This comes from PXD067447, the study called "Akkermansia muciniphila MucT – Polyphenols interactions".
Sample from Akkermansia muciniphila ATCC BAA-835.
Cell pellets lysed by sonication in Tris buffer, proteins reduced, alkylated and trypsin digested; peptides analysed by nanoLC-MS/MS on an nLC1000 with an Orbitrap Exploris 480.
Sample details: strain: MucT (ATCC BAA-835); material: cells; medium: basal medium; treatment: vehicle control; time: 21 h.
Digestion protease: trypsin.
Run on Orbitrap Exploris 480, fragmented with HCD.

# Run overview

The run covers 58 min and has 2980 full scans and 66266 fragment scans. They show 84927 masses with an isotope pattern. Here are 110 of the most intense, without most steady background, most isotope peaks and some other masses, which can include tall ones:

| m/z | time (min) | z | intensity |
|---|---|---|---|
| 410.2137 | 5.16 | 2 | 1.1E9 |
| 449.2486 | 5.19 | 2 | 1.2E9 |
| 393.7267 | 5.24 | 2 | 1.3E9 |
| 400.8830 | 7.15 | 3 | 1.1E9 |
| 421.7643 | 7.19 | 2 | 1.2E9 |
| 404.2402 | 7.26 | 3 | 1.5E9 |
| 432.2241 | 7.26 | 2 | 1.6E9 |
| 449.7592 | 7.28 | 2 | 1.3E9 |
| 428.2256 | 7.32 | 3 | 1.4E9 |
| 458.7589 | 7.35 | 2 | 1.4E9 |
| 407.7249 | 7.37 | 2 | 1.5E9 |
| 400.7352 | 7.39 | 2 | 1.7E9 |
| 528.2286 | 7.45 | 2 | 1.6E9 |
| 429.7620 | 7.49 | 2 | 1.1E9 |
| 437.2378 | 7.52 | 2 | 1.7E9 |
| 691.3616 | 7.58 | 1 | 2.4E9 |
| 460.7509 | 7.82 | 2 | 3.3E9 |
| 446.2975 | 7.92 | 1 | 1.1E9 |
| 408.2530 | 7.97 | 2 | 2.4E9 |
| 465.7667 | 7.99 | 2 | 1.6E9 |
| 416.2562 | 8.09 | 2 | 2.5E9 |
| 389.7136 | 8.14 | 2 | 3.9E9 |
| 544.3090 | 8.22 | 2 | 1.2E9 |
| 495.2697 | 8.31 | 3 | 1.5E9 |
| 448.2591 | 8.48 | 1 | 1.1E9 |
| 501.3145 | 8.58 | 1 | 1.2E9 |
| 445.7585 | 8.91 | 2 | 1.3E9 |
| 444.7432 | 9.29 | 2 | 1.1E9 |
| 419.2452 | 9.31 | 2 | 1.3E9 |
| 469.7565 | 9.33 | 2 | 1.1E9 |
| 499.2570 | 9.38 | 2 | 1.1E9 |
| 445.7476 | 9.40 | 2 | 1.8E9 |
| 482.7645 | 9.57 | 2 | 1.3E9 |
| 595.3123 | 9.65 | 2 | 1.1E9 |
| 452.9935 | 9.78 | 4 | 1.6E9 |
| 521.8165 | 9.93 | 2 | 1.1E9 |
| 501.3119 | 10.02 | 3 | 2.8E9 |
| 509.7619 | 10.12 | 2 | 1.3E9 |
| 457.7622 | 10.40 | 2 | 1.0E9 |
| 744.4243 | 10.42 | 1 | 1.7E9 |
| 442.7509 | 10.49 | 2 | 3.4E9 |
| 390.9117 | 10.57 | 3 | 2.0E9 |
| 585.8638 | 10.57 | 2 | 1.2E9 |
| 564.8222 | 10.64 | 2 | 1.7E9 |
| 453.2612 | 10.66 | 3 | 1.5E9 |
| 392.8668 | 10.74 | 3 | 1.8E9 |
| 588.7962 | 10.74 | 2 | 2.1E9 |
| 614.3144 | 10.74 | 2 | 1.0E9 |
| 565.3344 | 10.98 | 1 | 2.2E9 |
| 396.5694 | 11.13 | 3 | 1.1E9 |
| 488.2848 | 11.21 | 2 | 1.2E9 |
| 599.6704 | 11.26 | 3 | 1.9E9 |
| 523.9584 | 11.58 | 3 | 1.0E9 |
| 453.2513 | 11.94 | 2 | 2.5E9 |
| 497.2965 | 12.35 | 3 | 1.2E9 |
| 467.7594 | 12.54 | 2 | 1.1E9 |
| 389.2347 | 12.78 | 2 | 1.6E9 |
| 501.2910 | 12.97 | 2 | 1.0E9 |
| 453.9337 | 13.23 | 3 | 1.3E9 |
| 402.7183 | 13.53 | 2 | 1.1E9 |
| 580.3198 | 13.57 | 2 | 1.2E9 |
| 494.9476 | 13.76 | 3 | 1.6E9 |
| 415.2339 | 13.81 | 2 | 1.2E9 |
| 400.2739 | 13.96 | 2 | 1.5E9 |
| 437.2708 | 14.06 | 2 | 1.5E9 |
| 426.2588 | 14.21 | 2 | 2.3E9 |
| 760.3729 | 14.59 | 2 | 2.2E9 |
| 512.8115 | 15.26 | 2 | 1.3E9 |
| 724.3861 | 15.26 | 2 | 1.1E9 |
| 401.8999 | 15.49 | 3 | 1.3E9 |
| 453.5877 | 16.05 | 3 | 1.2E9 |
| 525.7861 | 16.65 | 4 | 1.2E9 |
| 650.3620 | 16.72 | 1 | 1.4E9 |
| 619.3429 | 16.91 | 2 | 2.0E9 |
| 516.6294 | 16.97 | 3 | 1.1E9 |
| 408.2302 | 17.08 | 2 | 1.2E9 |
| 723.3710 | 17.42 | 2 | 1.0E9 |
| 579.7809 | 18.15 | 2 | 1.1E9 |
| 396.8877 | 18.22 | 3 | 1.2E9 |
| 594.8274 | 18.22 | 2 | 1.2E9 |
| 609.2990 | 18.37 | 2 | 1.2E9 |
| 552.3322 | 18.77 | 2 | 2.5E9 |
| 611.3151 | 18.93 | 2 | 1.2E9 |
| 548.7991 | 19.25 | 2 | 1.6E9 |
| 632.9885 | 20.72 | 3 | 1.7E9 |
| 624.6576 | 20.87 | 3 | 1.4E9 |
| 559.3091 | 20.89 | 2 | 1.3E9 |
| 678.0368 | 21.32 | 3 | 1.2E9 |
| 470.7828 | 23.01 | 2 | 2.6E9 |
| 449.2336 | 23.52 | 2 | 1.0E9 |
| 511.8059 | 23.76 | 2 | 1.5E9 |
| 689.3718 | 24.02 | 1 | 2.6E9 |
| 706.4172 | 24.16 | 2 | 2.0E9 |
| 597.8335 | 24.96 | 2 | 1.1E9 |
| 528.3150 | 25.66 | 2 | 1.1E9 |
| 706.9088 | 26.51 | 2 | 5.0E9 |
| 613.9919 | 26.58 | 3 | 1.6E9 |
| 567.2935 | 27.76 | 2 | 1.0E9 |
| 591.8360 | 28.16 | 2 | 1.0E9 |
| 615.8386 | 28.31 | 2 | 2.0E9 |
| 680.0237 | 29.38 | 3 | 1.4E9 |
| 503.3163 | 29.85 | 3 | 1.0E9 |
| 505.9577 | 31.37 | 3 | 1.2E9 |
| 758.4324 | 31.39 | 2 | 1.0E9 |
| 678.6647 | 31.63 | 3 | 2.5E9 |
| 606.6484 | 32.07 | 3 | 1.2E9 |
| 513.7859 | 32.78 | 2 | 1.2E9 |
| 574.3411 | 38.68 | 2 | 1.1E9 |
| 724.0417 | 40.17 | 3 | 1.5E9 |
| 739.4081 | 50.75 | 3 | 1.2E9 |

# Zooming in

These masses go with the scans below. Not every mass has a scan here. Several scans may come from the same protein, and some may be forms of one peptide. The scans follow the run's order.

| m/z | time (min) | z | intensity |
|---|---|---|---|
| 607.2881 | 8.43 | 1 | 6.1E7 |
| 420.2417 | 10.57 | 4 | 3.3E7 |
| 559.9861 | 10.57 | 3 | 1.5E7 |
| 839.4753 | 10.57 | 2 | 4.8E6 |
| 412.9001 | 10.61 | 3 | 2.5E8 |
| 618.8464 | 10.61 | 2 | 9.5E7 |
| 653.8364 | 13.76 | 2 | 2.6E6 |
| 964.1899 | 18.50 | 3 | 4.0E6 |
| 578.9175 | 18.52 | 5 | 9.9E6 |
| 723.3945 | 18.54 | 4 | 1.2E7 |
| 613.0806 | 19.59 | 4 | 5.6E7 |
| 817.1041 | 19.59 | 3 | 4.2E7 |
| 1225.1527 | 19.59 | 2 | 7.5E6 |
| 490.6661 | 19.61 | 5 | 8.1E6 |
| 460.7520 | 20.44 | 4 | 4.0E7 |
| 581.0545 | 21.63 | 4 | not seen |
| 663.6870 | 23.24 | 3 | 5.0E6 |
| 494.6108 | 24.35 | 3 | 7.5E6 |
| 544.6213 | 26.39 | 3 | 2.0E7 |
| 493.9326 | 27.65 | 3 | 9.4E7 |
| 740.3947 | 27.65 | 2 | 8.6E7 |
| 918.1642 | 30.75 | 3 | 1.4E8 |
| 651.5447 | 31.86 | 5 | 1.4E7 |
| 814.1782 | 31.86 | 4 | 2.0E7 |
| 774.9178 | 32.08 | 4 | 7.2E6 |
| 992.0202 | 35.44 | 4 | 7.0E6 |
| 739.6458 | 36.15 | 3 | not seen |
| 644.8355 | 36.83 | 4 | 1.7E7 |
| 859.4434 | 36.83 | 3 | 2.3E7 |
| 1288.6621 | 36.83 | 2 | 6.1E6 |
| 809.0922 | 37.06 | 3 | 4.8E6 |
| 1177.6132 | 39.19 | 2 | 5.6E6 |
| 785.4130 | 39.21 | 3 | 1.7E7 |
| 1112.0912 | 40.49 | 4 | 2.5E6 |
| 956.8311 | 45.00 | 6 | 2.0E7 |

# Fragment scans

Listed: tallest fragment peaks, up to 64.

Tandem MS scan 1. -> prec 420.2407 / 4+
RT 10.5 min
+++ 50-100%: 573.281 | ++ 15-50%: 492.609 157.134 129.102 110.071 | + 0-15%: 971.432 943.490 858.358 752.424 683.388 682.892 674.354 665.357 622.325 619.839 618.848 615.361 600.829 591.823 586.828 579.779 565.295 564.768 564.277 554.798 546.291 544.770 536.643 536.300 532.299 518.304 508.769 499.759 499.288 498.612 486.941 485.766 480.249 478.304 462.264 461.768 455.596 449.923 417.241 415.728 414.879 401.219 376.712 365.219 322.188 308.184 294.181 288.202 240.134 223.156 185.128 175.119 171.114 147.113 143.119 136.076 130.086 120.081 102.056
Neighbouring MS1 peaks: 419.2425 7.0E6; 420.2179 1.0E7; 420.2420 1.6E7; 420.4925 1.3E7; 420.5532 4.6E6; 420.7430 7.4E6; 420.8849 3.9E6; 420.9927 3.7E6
Fragment assignments: 147.11 y1, 294.18 y2, 365.22 y3, 478.30 y4, 615.36 y5, 308.18 y5 2+, 752.42 y6, 376.71 y6 2+, 461.77 y8 2+, 554.80 y10 2+, 618.85 y11 2+, 682.89 y12 2+, 455.60 y12 3+, 498.61 y13 3+, 185.13 b2, 532.30 b10 2+, 600.83 b11 2+, 462.26 b13 3+, 129.10 y1-H2O, 130.09 y1-NH3, 591.82 b11-H2O 2+, 157.13 a2, 143.12 int. GI-CO, 171.11 int. GI, 322.19 int. HIA, 102.06 immonium E, 110.07 immonium H, 120.08 immonium F, 683.39 y12 2+ isotope
Match: AIEKKGEGIHHIAFK (very high, 99%)

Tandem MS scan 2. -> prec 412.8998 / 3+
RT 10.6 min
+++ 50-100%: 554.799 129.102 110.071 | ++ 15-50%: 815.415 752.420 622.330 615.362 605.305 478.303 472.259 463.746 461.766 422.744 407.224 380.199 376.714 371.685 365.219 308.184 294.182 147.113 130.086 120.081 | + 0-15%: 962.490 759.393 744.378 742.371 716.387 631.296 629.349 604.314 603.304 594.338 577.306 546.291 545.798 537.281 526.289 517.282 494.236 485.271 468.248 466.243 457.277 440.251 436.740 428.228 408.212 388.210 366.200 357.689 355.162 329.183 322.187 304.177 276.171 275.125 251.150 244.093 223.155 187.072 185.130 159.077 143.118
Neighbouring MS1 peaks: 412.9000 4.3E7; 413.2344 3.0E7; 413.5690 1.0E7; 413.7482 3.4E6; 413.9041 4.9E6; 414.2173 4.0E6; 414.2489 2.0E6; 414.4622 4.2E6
Relative to scan 1, the neutral mass is about 441.26 Da lighter. The peaks in common include that scan's y3, y4, y5, y5 2+, y6, y6 2+, y8 2+ and y10 2+. Shifted by that mass, divided by the ion's charge: that scan's b11 2+ to 380.20 (b7 2+ here).
Fragment assignments: 147.11 y1, 294.18 y2, 365.22 y3, 478.30 y4, 615.36 y5, 308.18 y5 2+, 752.42 y6, 376.71 y6 2+, 461.77 y8 2+, 526.29 y9 2+, 554.80 y10 2+, 485.27 b5, 622.33 b6, 759.39 b7, 380.20 b7 2+, 436.74 b8 2+, 472.26 b9 2+, 545.80 b10 2+, 129.10 y1-H2O, 130.09 y1-NH3, 276.17 y2-H2O, 517.28 y9-H2O 2+, 546.29 y10-NH3 2+, 355.16 b4-NH3, 468.25 b5-NH3, 604.31 b6-H2O, 605.31 b6-NH3, 371.69 b7-NH3 2+, 428.23 b8-NH3 2+, 463.75 b9-NH3 2+, 537.28 b10-NH3 2+, 457.28 a5, 594.34 a6, 407.22 p-NH3 3+, 159.08 int. GE-CO, 185.13 int. IA, 187.07 int. GE, 223.16 int. IH-CO, 244.09 int. GEG, 251.15 int. IH, 275.13 int. HH, 322.19 int. HIA, 388.21 int. IHH, 110.07 immonium H, 120.08 immonium F
Match: KGEGIHHIAFK (very high, 99%)

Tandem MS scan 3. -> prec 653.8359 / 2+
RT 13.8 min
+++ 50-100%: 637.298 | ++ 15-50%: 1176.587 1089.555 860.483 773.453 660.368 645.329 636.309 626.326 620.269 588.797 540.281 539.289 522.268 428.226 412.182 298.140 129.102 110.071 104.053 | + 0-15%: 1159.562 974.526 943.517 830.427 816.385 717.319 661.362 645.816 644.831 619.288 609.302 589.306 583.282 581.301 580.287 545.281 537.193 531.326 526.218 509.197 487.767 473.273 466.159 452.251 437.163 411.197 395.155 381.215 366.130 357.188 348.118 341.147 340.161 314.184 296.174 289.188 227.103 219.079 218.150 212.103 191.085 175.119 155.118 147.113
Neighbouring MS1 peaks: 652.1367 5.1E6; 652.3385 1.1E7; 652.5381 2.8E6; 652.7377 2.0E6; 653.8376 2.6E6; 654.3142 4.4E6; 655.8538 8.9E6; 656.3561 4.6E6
Fragment assignments: 147.11 y1, 473.27 y4, 830.43 y7, 943.52 y8, 227.10 b2, 129.10 y1-H2O, 717.32 b6-H2O, 816.39 b7-H2O, 644.83 p-H2O 2+, 645.33 p-NH3 2+, 110.07 immonium H
Match: EPHIEEVPTQK (high, 90%)

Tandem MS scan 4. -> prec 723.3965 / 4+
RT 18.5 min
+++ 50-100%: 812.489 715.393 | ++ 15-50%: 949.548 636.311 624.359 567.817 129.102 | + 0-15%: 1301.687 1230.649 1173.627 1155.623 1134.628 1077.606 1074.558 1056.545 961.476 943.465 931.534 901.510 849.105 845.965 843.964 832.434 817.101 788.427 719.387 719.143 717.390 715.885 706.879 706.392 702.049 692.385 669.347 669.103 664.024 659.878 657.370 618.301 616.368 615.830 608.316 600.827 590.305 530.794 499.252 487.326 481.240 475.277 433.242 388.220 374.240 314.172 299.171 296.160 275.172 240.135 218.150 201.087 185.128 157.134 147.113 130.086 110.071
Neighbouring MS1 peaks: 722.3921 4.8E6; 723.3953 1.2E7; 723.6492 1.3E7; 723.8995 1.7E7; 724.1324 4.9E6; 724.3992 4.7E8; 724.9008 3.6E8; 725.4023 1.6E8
Relative to scan 1, this peptide measures about 1212.62 Da heavier. Recurring here: scan 1's b2, b11 2+ and y1.
Fragment assignments: 147.11 y1, 218.15 y2, 433.24 y4, 717.39 y7, 788.43 y8, 901.51 y9, 845.97 y16 2+, 817.10 y23 3+, 185.13 b2, 314.17 b3, 600.83 b11 2+, 657.37 b12 2+, 664.02 b18 3+, 129.10 y1-H2O, 130.09 y1-NH3, 296.16 b3-H2O, 157.13 a2, 719.14 p-NH3 4+, 110.07 immonium H
Match: AIEKKGEGIHHIAFKTNDIAGNISQAK (high, 90%)

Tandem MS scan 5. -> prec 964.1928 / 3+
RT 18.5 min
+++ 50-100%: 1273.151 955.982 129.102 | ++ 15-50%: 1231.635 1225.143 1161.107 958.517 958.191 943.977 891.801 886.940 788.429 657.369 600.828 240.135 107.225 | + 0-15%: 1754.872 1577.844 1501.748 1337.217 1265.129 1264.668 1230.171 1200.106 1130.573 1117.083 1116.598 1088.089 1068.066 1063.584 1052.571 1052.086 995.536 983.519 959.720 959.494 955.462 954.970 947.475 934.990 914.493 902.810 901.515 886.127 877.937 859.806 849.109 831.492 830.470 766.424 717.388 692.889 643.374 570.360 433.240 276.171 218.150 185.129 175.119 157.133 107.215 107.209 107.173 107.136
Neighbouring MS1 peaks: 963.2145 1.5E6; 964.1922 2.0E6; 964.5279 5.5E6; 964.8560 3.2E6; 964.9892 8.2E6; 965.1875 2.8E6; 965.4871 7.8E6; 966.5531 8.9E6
Same neutral mass as scan 4, at another charge and at about the same time. Shared peaks include that scan's b2, b11 2+, b12 2+, y2, y4, y7, y8 and y9.
Fragment assignments: 218.15 y2, 433.24 y4, 717.39 y7, 788.43 y8, 901.52 y9, 1130.57 y11, 1231.64 y12, 1577.84 y15, 914.49 y17 2+, 1068.07 y20 2+, 1161.11 y22 2+, 1225.14 y23 2+, 859.81 y24 3+, 902.81 y25 3+, 185.13 b2, 570.36 b5, 1063.58 b10, 600.83 b11 2+, 657.37 b12 2+, 692.89 b13 2+, 766.42 b14 2+, 830.47 b15 2+, 995.54 b18 2+, 1052.09 b19 2+, 1337.22 b25 2+, 129.10 y1-H2O, 1264.67 b24-NH3 2+, 157.13 a2, 958.19 p-H2O 3+, 958.52 p-NH3 3+
Match: AIEKKGEGIHHIAFKTNDIAGNISQAK (very high, 99%)

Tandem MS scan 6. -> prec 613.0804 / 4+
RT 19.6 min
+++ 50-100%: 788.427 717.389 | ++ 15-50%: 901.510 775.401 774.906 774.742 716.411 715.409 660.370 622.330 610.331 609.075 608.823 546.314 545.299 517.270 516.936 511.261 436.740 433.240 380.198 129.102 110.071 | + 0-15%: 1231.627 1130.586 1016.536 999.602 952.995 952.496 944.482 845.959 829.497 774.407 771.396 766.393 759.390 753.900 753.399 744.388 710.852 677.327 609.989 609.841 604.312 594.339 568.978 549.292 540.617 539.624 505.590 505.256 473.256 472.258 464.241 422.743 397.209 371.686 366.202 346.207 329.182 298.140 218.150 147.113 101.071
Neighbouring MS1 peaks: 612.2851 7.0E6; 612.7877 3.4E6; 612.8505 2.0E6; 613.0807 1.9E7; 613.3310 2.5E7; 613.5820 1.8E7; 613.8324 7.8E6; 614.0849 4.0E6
Relative to scan 5, this peptide measures about 441.26 Da lighter. Shared peaks include scan 5's y2, y4, y7, y8, y9, y11 and y12. Shifted by that mass, divided by the ion's charge: that scan's b10 to 622.33 (b6 here), b11 2+ to 380.20 (b7 2+ here), b12 2+ to 436.74 (b8 2+ here), b13 2+ to 472.26 (b9 2+ here), b15 2+ to 609.84 (b11 2+ here).
Fragment assignments: 147.11 y1, 218.15 y2, 346.21 y3, 433.24 y4, 660.37 y6, 717.39 y7, 788.43 y8, 901.51 y9, 1016.54 y10, 1130.59 y11, 1231.63 y12, 753.90 y14 2+, 845.96 y16 2+, 609.99 y17 3+, 774.41 y22 3+, 622.33 b6, 759.39 b7, 380.20 b7 2+, 436.74 b8 2+, 472.26 b9 2+, 609.84 b11 2+, 774.91 b14 2+, 516.94 b14 3+, 952.50 b18 2+, 129.10 y1-H2O, 329.18 y3-NH3, 771.40 y8-NH3, 298.14 b3-NH3, 371.69 b7-NH3 2+, 766.39 b14-NH3 2+, 594.34 a6, 608.82 p-NH3 4+, 101.07 immonium Q, 110.07 immonium H, 517.27 b14 3+ isotope, 609.08 p-NH3 4+ isotope, 774.74 y22 3+ isotope, 775.40 b14 2+ isotope, 953.00 b18 2+ isotope
Match: KGEGIHHIAFKTNDIAGNISQAK (very high, 99%)

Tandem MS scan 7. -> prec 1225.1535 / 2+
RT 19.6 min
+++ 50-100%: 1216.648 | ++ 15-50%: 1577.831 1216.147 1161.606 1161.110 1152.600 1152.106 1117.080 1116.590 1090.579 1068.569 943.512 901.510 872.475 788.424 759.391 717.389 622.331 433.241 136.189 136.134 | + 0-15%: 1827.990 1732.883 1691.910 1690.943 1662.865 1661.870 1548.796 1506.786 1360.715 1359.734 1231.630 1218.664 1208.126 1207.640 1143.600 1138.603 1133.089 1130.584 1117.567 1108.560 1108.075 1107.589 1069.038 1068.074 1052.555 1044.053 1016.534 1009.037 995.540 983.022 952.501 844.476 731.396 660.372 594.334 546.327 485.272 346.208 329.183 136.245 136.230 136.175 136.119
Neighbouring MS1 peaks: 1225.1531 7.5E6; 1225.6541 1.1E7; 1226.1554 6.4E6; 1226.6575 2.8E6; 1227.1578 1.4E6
Same neutral mass as scan 6, in a different charge state and at about the same time. Recurring here: scan 6's y4, y6, y7, y8, y9, y10, y11 and y12.
Fragment assignments: 346.21 y3, 433.24 y4, 546.33 y5, 660.37 y6, 717.39 y7, 788.42 y8, 901.51 y9, 1016.53 y10, 1130.58 y11, 1231.63 y12, 1359.73 y13, 1506.79 y14, 1577.83 y15, 1827.99 y17, 983.02 y18 2+, 1068.07 y20 2+, 1161.11 y22 2+, 485.27 b5, 622.33 b6, 759.39 b7, 872.48 b8, 943.51 b9, 1090.58 b10, 1218.66 b11, 1548.80 b14, 1661.87 b15, 952.50 b18 2+, 1009.04 b19 2+, 1052.56 b20 2+, 1116.59 b21 2+, 1152.11 b22 2+, 329.18 y3-NH3, 1152.60 y22-NH3 2+, 1044.05 b20-NH3 2+, 1107.59 b21-H2O 2+, 1108.08 b21-NH3 2+, 1143.60 b22-NH3 2+, 594.33 a6, 731.40 a7, 844.48 a8, 1216.15 p-H2O 2+, 1216.65 p-NH3 2+, 1068.57 y20 2+ isotope, 1161.61 y22 2+ isotope, 1662.87 b15 isotope
Match: KGEGIHHIAFKTNDIAGNISQAK (very high, 99%)

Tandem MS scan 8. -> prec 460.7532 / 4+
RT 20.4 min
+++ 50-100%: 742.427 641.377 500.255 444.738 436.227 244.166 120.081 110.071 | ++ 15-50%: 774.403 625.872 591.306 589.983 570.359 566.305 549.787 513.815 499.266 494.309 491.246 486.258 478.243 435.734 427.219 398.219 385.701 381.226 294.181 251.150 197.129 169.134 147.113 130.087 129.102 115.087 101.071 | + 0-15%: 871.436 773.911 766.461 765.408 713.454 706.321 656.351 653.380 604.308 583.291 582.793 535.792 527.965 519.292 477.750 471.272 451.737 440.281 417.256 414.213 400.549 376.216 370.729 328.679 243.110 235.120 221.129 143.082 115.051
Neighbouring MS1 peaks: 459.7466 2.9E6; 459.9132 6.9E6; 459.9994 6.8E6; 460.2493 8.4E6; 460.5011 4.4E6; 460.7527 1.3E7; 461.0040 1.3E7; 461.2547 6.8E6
Fragment assignments: 147.11 y1, 244.17 y2, 381.23 y3, 494.31 y4, 641.38 y5, 742.43 y6, 773.91 y14 2+, 294.18 b3, 519.29 b6, 656.35 b7, 328.68 b7 2+, 385.70 b8 2+, 871.44 b9, 436.23 b9 2+, 500.26 b10 2+, 549.79 b11 2+, 129.10 y1-H2O, 130.09 y1-NH3, 427.22 b9-H2O 2+, 491.25 b10-H2O 2+, 591.31 b12-H2O 2+, 169.13 int. PV-CO, 197.13 int. PV, 235.12 int. HP, 251.15 int. LH, 398.22 int. FLH, 499.27 int. TFLH, 101.07 immonium Q, 110.07 immonium H, 120.08 immonium F
Match: PPVPGAHNTQVTFLHPK (very high, 99%)

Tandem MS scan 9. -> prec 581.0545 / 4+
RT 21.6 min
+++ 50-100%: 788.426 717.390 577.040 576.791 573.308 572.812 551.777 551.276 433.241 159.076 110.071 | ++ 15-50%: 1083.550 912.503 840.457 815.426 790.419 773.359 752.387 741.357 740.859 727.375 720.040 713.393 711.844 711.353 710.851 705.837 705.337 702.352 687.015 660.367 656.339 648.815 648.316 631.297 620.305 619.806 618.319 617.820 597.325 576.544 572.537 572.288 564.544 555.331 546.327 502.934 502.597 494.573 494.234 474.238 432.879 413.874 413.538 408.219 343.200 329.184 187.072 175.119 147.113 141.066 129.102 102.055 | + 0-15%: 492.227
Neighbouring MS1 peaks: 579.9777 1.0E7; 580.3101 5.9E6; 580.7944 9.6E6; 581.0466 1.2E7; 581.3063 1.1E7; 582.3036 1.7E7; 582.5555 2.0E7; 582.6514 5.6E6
Against scan 7, the neutral mass is about 128.10 Da lighter. Shared peaks include that scan's y4, y5, y6, y7 and y8. Shifted by that mass: scan 7's b6 to 494.23 (b5 here), b7 to 631.30 (b6 here), b9 to 815.43 (b8 here).
Fragment assignments: 147.11 y1, 433.24 y4, 546.33 y5, 660.37 y6, 717.39 y7, 788.43 y8, 502.93 y14 3+, 187.07 b2, 494.23 b5, 631.30 b6, 815.43 b8, 710.85 b13 2+, 474.24 b13 3+, 129.10 y1-H2O, 329.18 y3-NH3, 159.08 a2, 102.06 immonium E, 110.07 immonium H, 711.35 b13 2+ isotope
Match: GEGIHHIAFKTNDIAGNISQAK (very high, 99%)

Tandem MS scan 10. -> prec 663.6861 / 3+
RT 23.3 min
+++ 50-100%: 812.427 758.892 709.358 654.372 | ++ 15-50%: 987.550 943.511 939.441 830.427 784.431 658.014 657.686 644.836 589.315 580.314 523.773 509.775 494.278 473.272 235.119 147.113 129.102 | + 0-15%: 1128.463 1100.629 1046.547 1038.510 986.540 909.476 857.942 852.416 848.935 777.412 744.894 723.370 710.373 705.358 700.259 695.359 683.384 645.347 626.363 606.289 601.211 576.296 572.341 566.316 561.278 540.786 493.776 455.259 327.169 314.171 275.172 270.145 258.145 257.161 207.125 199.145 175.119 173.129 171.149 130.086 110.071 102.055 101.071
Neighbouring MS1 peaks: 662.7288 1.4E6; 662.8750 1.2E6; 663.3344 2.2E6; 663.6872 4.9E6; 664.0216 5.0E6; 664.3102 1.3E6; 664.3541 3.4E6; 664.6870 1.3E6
Compared with scan 3, this peptide measures about 682.38 Da heavier. The peaks in common include scan 3's y1, y4, y7 and y8. Shifted by that mass: that scan's b2 to 909.48 (b9 here).
Fragment assignments: 147.11 y1, 275.17 y2, 473.27 y4, 572.34 y5, 830.43 y7, 943.51 y8, 540.79 y9 2+, 589.32 y10 2+, 626.36 b6, 683.38 b7, 812.43 b8, 909.48 b9, 1046.55 b10, 523.77 b10 2+, 580.31 b11 2+, 644.84 b12 2+, 709.36 b13 2+, 758.89 b14 2+, 857.94 b16 2+, 129.10 y1-H2O, 130.09 y1-NH3, 257.16 y2-H2O, 258.15 y2-NH3, 455.26 y4-H2O, 848.94 b16-H2O 2+, 784.43 a8, 657.69 p-H2O 3+, 658.01 p-NH3 3+, 207.13 int. PH-CO, 235.12 int. PH, 327.17 int. PTQ, 606.29 int. PHIEE, 705.36 int. PHIEEV, 101.07 immonium Q, 102.06 immonium E, 110.07 immonium H
Match: RDALGLGEPHIEEVPTQK (very high, 99%)

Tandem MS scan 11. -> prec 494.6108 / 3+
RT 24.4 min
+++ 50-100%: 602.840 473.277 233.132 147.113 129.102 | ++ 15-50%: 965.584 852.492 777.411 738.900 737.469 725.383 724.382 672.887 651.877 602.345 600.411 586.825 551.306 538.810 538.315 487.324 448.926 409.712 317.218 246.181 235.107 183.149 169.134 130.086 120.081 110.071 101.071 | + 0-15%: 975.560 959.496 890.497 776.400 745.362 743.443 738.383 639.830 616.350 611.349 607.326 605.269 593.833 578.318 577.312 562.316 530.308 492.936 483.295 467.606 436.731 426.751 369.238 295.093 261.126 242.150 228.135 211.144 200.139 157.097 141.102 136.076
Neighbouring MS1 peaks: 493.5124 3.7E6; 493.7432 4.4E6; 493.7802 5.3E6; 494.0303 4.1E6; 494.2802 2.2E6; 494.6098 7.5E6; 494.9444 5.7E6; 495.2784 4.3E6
Fragment assignments: 147.11 y1, 246.18 y2, 317.22 y3, 487.32 y5, 600.41 y6, 737.47 y7, 369.24 y7 2+, 852.49 y8, 426.75 y8 2+, 965.58 y9, 483.30 y9 2+, 611.35 y11 2+, 261.13 b2, 745.36 b6, 129.10 y1-H2O, 130.09 y1-NH3, 538.32 y10-H2O 2+, 538.81 y10-NH3 2+, 602.35 y11-H2O 2+, 602.84 y11-NH3 2+, 233.13 a2, 473.28 p-CH4SO 3+, 242.15 int. IQ, 101.07 immonium Q, 110.07 immonium H
Match: M[+15.9949]IQQIDHIGIAVK (very high, 99%)

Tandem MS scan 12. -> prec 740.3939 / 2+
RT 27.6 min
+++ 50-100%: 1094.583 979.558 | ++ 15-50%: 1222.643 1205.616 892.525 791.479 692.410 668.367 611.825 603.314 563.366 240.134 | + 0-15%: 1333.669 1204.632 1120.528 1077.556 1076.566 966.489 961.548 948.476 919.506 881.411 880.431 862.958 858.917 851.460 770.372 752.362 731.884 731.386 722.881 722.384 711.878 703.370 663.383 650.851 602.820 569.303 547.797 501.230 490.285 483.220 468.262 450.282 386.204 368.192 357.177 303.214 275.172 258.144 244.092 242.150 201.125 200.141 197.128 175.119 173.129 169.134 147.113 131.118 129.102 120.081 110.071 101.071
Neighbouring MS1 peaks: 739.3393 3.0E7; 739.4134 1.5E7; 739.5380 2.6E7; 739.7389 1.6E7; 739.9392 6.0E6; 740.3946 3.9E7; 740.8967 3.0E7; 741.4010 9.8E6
Fragment assignments: 147.11 y1, 303.21 y2, 450.28 y3, 563.37 y4, 692.41 y5, 791.48 y6, 892.53 y7, 979.56 y8, 490.29 y8 2+, 1094.58 y9, 547.80 y9 2+, 1222.64 y10, 611.83 y10 2+, 668.37 y11 2+, 711.88 y12 2+, 258.14 b3, 386.20 b4, 501.23 b5, 1333.67 b12, 129.10 y1-H2O, 961.55 y8-H2O, 1076.57 y9-H2O, 1077.56 y9-NH3, 1204.63 y10-H2O, 1205.62 y10-NH3, 602.82 y10-H2O 2+, 603.31 y10-NH3 2+, 703.37 y12-NH3 2+, 240.13 b3-H2O, 368.19 b4-H2O, 483.22 b5-H2O, 770.37 b8-H2O, 731.39 p-H2O 2+, 731.88 p-NH3 2+, 173.13 int. SL-CO, 201.13 int. SL, 242.15 int. LQ, 244.09 int. QD, 357.18 int. LQD, 101.07 immonium Q, 120.08 immonium F
Match: GSLQDSTVELFRK (very high, 99%)

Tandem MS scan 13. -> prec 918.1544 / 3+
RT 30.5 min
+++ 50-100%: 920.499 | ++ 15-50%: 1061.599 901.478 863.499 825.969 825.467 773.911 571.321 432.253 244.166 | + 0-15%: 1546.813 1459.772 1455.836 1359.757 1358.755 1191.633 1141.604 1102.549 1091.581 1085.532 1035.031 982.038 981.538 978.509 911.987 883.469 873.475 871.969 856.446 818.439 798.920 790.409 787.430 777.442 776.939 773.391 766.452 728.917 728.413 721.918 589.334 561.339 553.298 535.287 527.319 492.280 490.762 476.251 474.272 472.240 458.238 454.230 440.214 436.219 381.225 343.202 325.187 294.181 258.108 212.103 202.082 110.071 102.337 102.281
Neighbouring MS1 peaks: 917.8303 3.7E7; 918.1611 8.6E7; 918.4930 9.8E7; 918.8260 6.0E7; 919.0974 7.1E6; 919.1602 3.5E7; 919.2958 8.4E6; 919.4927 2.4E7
Relative to scan 8, this peptide measures about 912.46 Da heavier. Recurring here: scan 8's y2, y3 and y14 2+.
Fragment assignments: 244.17 y2, 381.23 y3, 1546.81 y14, 773.91 y14 2+, 871.97 y16 2+, 920.50 y17 2+, 1035.03 y19 2+, 1091.58 y20 2+, 1191.63 y22 2+, 258.11 b3, 472.24 b5, 911.99 y17-NH3 2+, 454.23 b5-H2O, 553.30 b6-H2O, 294.18 int. PPV, 325.19 int. VPGA, 440.21 int. LNDP, 476.25 int. QVTF, 110.07 immonium H
Match: EAGLTVLNDPPVPGAHNTQVTFLHPK (high, 90%)
Likely also present: SNPPPPSIPGGTPPPPSIPTPPAAPSVPK/3 at m/z 917.83, with 202.08 b2, 527.32 y5, 790.41 b8, 863.50 y9, 1061.60 y11, 1102.55 b12

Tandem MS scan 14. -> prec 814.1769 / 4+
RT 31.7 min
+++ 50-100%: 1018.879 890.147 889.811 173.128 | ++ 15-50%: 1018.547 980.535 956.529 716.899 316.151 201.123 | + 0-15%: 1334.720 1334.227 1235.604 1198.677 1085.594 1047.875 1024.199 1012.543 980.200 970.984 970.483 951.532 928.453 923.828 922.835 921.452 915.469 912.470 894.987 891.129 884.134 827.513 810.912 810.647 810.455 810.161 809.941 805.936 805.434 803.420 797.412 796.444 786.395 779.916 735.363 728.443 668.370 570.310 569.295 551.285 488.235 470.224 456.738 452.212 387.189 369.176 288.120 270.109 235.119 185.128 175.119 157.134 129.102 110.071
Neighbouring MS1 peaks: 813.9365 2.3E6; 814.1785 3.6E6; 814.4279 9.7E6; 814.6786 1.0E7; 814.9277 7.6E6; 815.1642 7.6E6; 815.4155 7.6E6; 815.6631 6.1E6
Fragment assignments: 175.12 y1, 728.44 y6, 827.51 y7, 1085.59 y9, 1198.68 y10, 668.37 y11 2+, 716.90 y12 2+, 809.94 y14 2+, 894.99 y16 2+, 951.53 y17 2+, 889.81 y23 3+, 922.84 y24 3+, 980.20 y26 3+, 1018.55 y27 3+, 201.12 b2, 316.15 b3, 387.19 b4, 488.24 b5, 369.18 b4-H2O, 470.22 b5-H2O, 569.30 b6-H2O, 173.13 a2, 157.13 int. AL-CO, 185.13 int. AL, 235.12 int. PH, 270.11 int. DAT-H2O, 288.12 int. DAT, 110.07 immonium H, 890.15 y23 3+ isotope, 980.54 y26 3+ isotope, 1018.88 y27 3+ isotope
Match: SLDATVPYYRDALGLGEPHIEEVPTQKVR (very high, 99%)

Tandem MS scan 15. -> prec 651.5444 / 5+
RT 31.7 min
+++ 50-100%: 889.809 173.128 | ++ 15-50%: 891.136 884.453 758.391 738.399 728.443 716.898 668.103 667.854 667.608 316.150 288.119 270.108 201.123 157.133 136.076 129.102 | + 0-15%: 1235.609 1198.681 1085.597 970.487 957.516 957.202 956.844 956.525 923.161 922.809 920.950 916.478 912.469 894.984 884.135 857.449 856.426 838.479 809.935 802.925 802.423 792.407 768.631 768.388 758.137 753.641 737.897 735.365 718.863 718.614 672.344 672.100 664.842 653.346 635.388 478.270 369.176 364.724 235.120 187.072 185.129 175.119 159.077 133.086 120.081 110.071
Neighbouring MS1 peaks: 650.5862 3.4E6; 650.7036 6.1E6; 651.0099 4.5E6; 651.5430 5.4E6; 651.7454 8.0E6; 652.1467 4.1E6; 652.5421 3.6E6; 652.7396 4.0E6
The same neutral mass as scan 14, at another charge and at about the same time. Shared peaks include scan 14's y1, y6, y9, y10, y12 2+, y14 2+, y16 2+ and y23 3+.
Fragment assignments: 175.12 y1, 728.44 y6, 364.72 y6 2+, 1085.60 y9, 1198.68 y10, 716.90 y12 2+, 478.27 y12 3+, 809.94 y14 2+, 894.98 y16 2+, 857.45 y22 3+, 889.81 y23 3+, 201.12 b2, 316.15 b3, 369.18 b4-H2O, 173.13 a2, 157.13 int. AL-CO, 159.08 int. DA-CO, 185.13 int. AL, 187.07 int. DA, 235.12 int. PH, 270.11 int. DAT-H2O, 288.12 int. DAT, 110.07 immonium H, 136.08 immonium Y
Match: SLDATVPYYRDALGLGEPHIEEVPTQKVR (high, 90%)

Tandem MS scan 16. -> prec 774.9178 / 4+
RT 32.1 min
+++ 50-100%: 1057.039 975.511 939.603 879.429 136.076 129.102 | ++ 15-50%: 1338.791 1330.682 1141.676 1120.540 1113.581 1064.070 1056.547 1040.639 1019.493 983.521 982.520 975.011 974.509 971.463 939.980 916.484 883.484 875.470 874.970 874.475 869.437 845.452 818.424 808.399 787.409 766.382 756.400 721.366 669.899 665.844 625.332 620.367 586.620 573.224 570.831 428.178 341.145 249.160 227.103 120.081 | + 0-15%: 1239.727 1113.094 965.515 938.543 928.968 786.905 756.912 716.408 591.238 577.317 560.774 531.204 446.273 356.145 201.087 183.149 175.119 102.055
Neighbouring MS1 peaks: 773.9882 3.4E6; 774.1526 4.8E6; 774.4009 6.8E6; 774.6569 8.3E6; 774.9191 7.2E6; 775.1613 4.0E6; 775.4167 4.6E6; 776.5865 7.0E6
Fragment assignments: 175.12 y1, 716.41 y6, 845.45 y7, 916.48 y8, 1019.49 y9, 1120.54 y10, 560.77 y10 2+, 1330.68 y12, 665.84 y12 2+, 766.38 y14 2+, 879.43 y16 2+, 586.62 y16 3+, 928.97 y17 2+, 570.83 b10 2+, 1239.73 b11, 620.37 b11 2+, 1338.79 b12, 669.90 b12 2+, 883.48 b16 2+, 974.51 b27 3+, 874.48 b16-H2O 2+, 874.97 b16-NH3 2+, 341.15 int. PEN, 428.18 int. PENS, 102.06 immonium E, 875.47 b16-NH3 2+ isotope
Match: ATSKPTRWVLVVPENSPITCAEDLQGKR as its M+1 isotope (high, 90%)

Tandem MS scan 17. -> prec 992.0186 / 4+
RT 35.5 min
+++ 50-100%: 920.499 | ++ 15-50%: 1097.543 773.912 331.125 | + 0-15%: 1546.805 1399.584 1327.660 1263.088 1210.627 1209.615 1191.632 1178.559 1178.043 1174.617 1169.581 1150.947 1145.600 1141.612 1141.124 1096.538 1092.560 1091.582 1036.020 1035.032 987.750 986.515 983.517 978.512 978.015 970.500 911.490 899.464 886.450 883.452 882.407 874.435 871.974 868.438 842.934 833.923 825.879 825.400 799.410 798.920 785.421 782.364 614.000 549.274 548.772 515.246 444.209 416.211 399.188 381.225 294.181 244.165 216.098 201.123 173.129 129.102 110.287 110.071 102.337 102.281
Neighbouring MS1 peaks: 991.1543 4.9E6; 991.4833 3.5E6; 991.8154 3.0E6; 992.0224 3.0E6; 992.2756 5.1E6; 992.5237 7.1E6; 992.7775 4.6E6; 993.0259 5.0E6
Compared with scan 13, the neutral mass is about 1212.60 Da heavier. Shared peaks include scan 13's y3, y14, y14 2+, y16 2+, y17 2+, y19 2+, y20 2+ and y22 2+.
Fragment assignments: 244.17 y2, 381.23 y3, 1546.81 y14, 773.91 y14 2+, 871.97 y16 2+, 920.50 y17 2+, 614.00 y17 3+, 978.02 y18 2+, 1035.03 y19 2+, 1091.58 y20 2+, 1191.63 y22 2+, 1150.95 y33 3+, 1174.62 y34 3+, 216.10 b2, 331.13 b3, 444.21 b4, 515.25 b5, 842.93 b17 2+, 129.10 y1-H2O, 911.49 y17-H2O 2+, 782.36 b8-NH3, 833.92 b17-H2O 2+, 883.45 b18-H2O 2+, 987.75 p-NH3 4+, 173.13 int. IS-CO, 201.12 int. IS, 294.18 int. PPV, 110.07 immonium H, 978.51 y18 2+ isotope
Match: TNDIAGNISQAKEAGLTVLNDPPVPGAHNTQVTFLHPK (high, 90%)

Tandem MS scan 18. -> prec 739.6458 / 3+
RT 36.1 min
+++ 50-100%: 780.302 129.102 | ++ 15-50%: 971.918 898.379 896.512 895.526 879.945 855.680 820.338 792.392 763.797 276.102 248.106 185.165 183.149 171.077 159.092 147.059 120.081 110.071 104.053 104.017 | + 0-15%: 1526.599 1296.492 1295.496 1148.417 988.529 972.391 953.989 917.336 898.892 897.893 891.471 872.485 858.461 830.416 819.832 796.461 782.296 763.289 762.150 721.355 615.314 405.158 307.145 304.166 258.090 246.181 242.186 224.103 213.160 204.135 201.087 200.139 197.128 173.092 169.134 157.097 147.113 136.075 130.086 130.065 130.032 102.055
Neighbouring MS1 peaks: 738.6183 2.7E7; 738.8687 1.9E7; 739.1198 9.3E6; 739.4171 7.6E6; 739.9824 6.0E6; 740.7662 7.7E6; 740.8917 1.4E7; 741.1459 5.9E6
Fragment assignments: 147.11 y1, 204.14 y2, 307.15 y3, 780.30 y8, 1148.42 y11, 1295.50 y12, 763.29 y14 2+, 819.83 y15 2+, 897.89 y17 2+, 276.10 b2, 129.10 y1-H2O, 130.09 y1-NH3, 258.09 b2-H2O, 405.16 b3-H2O, 147.06 a1, 248.11 a2, 304.17 int. FGV, 102.06 immonium E, 110.07 immonium H, 120.08 immonium F, 763.80 y14 2+ isotope, 820.34 y15 2+ isotope, 1296.49 y12 isotope
Match: C[+71.0371]TFGVLTEFCQHPGSCECGK (moderate, 75%)

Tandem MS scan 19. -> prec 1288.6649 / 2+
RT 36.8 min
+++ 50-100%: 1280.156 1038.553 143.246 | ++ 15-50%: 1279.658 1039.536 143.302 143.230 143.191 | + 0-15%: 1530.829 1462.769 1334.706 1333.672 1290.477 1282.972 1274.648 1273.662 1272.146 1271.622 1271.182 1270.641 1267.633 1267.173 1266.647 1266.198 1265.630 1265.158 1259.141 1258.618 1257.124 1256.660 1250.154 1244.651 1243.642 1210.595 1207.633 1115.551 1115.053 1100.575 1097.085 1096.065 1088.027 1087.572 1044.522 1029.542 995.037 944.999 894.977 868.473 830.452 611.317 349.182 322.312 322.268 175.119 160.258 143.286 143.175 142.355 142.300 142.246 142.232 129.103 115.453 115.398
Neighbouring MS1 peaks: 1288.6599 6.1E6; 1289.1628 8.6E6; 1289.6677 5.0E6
Relative to scan 12, the neutral mass is about 1096.54 Da heavier. The peaks in common include that scan's b12. Moved by the same mass, divided by the ion's charge: scan 12's y1 to 1243.64 (y11 here), y8 2+ to 1038.55 (y18 2+ here), y9 2+ to 1096.07 (y19 2+ here).
Fragment assignments: 175.12 y1, 349.18 y3, 611.32 y5, 1044.52 y9, 1115.55 y10, 1243.64 y11, 830.45 y14 2+, 894.98 y15 2+, 995.04 y17 2+, 1038.55 y18 2+, 1096.07 y19 2+, 1333.67 b12, 1029.54 y18-H2O 2+, 1207.63 y21-H2O 2+, 1279.66 p-H2O 2+, 1280.16 p-NH3 2+, 1244.65 y11 isotope
Match: GSLQDSTVELFRKAGYNVYVSSR (very high, 99%)

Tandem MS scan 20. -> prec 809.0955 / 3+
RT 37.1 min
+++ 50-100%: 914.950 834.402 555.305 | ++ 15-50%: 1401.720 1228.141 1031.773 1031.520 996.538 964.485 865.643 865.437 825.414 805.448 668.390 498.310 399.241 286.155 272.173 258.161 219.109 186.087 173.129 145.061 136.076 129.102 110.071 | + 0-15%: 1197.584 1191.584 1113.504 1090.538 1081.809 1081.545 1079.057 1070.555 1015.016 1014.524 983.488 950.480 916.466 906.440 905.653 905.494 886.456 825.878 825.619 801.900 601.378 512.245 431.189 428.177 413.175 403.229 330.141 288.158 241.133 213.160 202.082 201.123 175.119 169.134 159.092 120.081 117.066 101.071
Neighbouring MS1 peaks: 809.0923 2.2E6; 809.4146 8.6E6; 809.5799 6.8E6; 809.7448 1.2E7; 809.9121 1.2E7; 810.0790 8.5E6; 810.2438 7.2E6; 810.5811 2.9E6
Fragment assignments: 175.12 y1, 601.38 y5, 1090.54 y9, 1191.58 y10, 1401.72 y12, 801.90 y14 2+, 914.95 y16 2+, 964.49 y17 2+, 1070.56 y19 2+, 286.16 b2, 399.24 b3, 498.31 b4, 906.44 y16-NH3 2+, 258.16 a2, 428.18 int. PENS, 101.07 immonium Q, 159.09 immonium W
Match: WVLVVPENSPITC[+71.0371]AEDLQGKR (moderate, 70%)

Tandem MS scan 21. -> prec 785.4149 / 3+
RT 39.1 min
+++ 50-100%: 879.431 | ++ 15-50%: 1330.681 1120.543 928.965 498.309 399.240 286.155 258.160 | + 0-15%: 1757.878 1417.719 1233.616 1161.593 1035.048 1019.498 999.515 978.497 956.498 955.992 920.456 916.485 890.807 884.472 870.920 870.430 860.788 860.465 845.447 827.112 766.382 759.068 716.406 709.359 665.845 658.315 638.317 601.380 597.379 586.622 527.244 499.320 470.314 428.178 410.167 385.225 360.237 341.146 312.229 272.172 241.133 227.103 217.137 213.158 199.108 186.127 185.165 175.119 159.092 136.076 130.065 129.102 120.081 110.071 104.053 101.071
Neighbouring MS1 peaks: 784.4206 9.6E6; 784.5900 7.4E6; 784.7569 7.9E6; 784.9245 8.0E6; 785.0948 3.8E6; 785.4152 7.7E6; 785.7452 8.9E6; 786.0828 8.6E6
Fragment assignments: 175.12 y1, 360.24 y3, 601.38 y5, 716.41 y6, 845.45 y7, 916.49 y8, 1019.50 y9, 1120.54 y10, 1233.62 y11, 1330.68 y12, 665.85 y12 2+, 1417.72 y13, 709.36 y13 2+, 766.38 y14 2+, 879.43 y16 2+, 928.97 y17 2+, 978.50 y18 2+, 1035.05 y19 2+, 286.16 b2, 399.24 b3, 498.31 b4, 597.38 b5, 870.43 y16-H2O 2+, 870.92 y16-NH3 2+, 920.46 y17-NH3 2+, 258.16 a2, 470.31 a4, 185.17 int. VL-CO, 199.11 int. PE-CO, 213.16 int. VL, 227.10 int. PE, 312.23 int. VLV, 341.15 int. PEN, 428.18 int. PENS, 638.32 int. PENSPI, 101.07 immonium Q, 159.09 immonium W
Match: WVLVVPENSPITCAEDLQGKR (very high, 99%)

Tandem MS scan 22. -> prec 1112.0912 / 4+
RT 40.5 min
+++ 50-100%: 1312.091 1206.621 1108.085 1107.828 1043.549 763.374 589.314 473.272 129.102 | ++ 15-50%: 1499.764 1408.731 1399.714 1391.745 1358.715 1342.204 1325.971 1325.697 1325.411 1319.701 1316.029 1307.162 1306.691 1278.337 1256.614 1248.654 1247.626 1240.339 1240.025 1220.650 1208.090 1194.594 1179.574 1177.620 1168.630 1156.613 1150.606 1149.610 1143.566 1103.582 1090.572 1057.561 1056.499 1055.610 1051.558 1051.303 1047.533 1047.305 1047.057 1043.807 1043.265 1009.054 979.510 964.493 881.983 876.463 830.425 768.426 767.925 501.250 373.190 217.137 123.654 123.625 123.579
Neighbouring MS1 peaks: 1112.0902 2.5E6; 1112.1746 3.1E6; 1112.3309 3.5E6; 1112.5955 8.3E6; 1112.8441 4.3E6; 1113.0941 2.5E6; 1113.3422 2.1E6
Relative to scan 10, this peptide measures about 2456.30 Da heavier. The peaks in common include that scan's y4, y7 and y10 2+.
Fragment assignments: 473.27 y4, 830.43 y7, 1177.62 y10, 589.31 y10 2+, 1206.62 y21 2+, 1342.20 y24 2+, 1399.71 y25 2+, 1499.76 y27 2+, 373.19 b3, 501.25 b4, 979.51 b8, 1149.61 b10, 1220.65 b11, 1319.70 b12, 767.93 b14 2+, 881.98 b16 2+, 129.10 y1-H2O, 1247.63 y22-NH3 2+, 1009.05 b19-NH3 2+, 1057.56 b20-NH3 2+, 217.14 a2, 1107.83 p-NH3 4+, 768.43 b14 2+ isotope, 1108.09 p-NH3 4+ isotope, 1150.61 b10 isotope
Match: MIQQIDHIGIAVKSLDATVPYYRDALGLGEPHIEEVPTQK (high, 90%)

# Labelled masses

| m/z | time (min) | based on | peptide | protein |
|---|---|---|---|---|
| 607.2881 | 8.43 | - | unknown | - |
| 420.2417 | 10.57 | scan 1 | AIEKKGEGIHHIAFK | Methylmalonyl-CoA epimerase (B2UM95) |
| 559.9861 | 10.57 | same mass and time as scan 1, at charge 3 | AIEKKGEGIHHIAFK | Methylmalonyl-CoA epimerase (B2UM95) |
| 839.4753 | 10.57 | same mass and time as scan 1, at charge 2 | AIEKKGEGIHHIAFK | Methylmalonyl-CoA epimerase (B2UM95) |
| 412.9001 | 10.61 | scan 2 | KGEGIHHIAFK | Methylmalonyl-CoA epimerase (B2UM95) |
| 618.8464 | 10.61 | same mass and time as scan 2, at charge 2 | KGEGIHHIAFK | Methylmalonyl-CoA epimerase (B2UM95) |
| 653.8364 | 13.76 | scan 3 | EPHIEEVPTQK | Methylmalonyl-CoA epimerase (B2UM95) |
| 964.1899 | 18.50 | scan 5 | AIEKKGEGIHHIAFKTNDIAGNISQAK | Methylmalonyl-CoA epimerase (B2UM95) |
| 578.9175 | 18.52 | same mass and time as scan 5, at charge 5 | AIEKKGEGIHHIAFKTNDIAGNISQAK | Methylmalonyl-CoA epimerase (B2UM95) |
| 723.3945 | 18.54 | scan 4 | AIEKKGEGIHHIAFKTNDIAGNISQAK | Methylmalonyl-CoA epimerase (B2UM95) |
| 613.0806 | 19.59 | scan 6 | KGEGIHHIAFKTNDIAGNISQAK | Methylmalonyl-CoA epimerase (B2UM95) |
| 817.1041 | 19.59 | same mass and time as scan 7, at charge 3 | KGEGIHHIAFKTNDIAGNISQAK | Methylmalonyl-CoA epimerase (B2UM95) |
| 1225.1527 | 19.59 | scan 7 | KGEGIHHIAFKTNDIAGNISQAK | Methylmalonyl-CoA epimerase (B2UM95) |
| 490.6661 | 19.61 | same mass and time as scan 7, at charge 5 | KGEGIHHIAFKTNDIAGNISQAK | Methylmalonyl-CoA epimerase (B2UM95) |
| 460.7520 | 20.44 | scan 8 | PPVPGAHNTQVTFLHPK | Methylmalonyl-CoA epimerase (B2UM95) |
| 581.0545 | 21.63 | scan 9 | GEGIHHIAFKTNDIAGNISQAK | Methylmalonyl-CoA epimerase (B2UM95) |
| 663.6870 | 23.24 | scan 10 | RDALGLGEPHIEEVPTQK | Methylmalonyl-CoA epimerase (B2UM95) |
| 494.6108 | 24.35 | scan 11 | M[+15.9949]IQQIDHIGIAVK | Methylmalonyl-CoA epimerase (B2UM95) |
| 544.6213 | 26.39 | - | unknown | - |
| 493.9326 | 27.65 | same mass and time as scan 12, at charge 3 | GSLQDSTVELFRK | hisG |
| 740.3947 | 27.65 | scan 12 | GSLQDSTVELFRK | hisG |
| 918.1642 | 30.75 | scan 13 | EAGLTVLNDPPVPGAHNTQVTFLHPK | Methylmalonyl-CoA epimerase (B2UM95) |
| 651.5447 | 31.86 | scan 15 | SLDATVPYYRDALGLGEPHIEEVPTQKVR | Methylmalonyl-CoA epimerase (B2UM95) |
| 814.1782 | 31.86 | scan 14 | SLDATVPYYRDALGLGEPHIEEVPTQKVR | Methylmalonyl-CoA epimerase (B2UM95) |
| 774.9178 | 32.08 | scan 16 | ATSKPTRWVLVVPENSPITCAEDLQGKR as its M+1 isotope | hisG |
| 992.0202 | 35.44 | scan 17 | TNDIAGNISQAKEAGLTVLNDPPVPGAHNTQVTFLHPK | Methylmalonyl-CoA epimerase (B2UM95) |
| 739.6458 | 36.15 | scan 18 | C[+71.0371]TFGVLTEFCQHPGSCECGK (uncertain) | Methylmalonyl-CoA epimerase (B2UM95), if the peptide is right |
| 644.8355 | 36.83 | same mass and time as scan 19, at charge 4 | GSLQDSTVELFRKAGYNVYVSSR | hisG |
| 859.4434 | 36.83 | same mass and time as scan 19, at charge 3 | GSLQDSTVELFRKAGYNVYVSSR | hisG |
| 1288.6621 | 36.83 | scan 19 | GSLQDSTVELFRKAGYNVYVSSR | hisG |
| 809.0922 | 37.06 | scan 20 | WVLVVPENSPITC[+71.0371]AEDLQGKR (uncertain) | hisG, if the peptide is right |
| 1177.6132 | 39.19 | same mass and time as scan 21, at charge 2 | WVLVVPENSPITCAEDLQGKR | hisG |
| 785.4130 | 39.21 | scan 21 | WVLVVPENSPITCAEDLQGKR | hisG |
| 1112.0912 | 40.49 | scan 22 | MIQQIDHIGIAVKSLDATVPYYRDALGLGEPHIEEVPTQK | Methylmalonyl-CoA epimerase (B2UM95) |
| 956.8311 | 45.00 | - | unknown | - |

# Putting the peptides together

- Scans 1, 2, 3, 4, 5, 6, 7, 8, 9, 10, 11, 13, 14, 15, 17 and 22: 13 peptides of Methylmalonyl-CoA epimerase (Amuc_0200, B2UM95). These scans cover residues 1-42 and 68-120 of its 140 residues. Scan 18 may belong here too.
- Scans 12, 16, 19 and 21: 4 peptides of ATP phosphoribosyltransferase (hisG, B2UR48). These scans cover residues 12-34 and 92-119 of its 291 residues. Scan 20 may belong here too.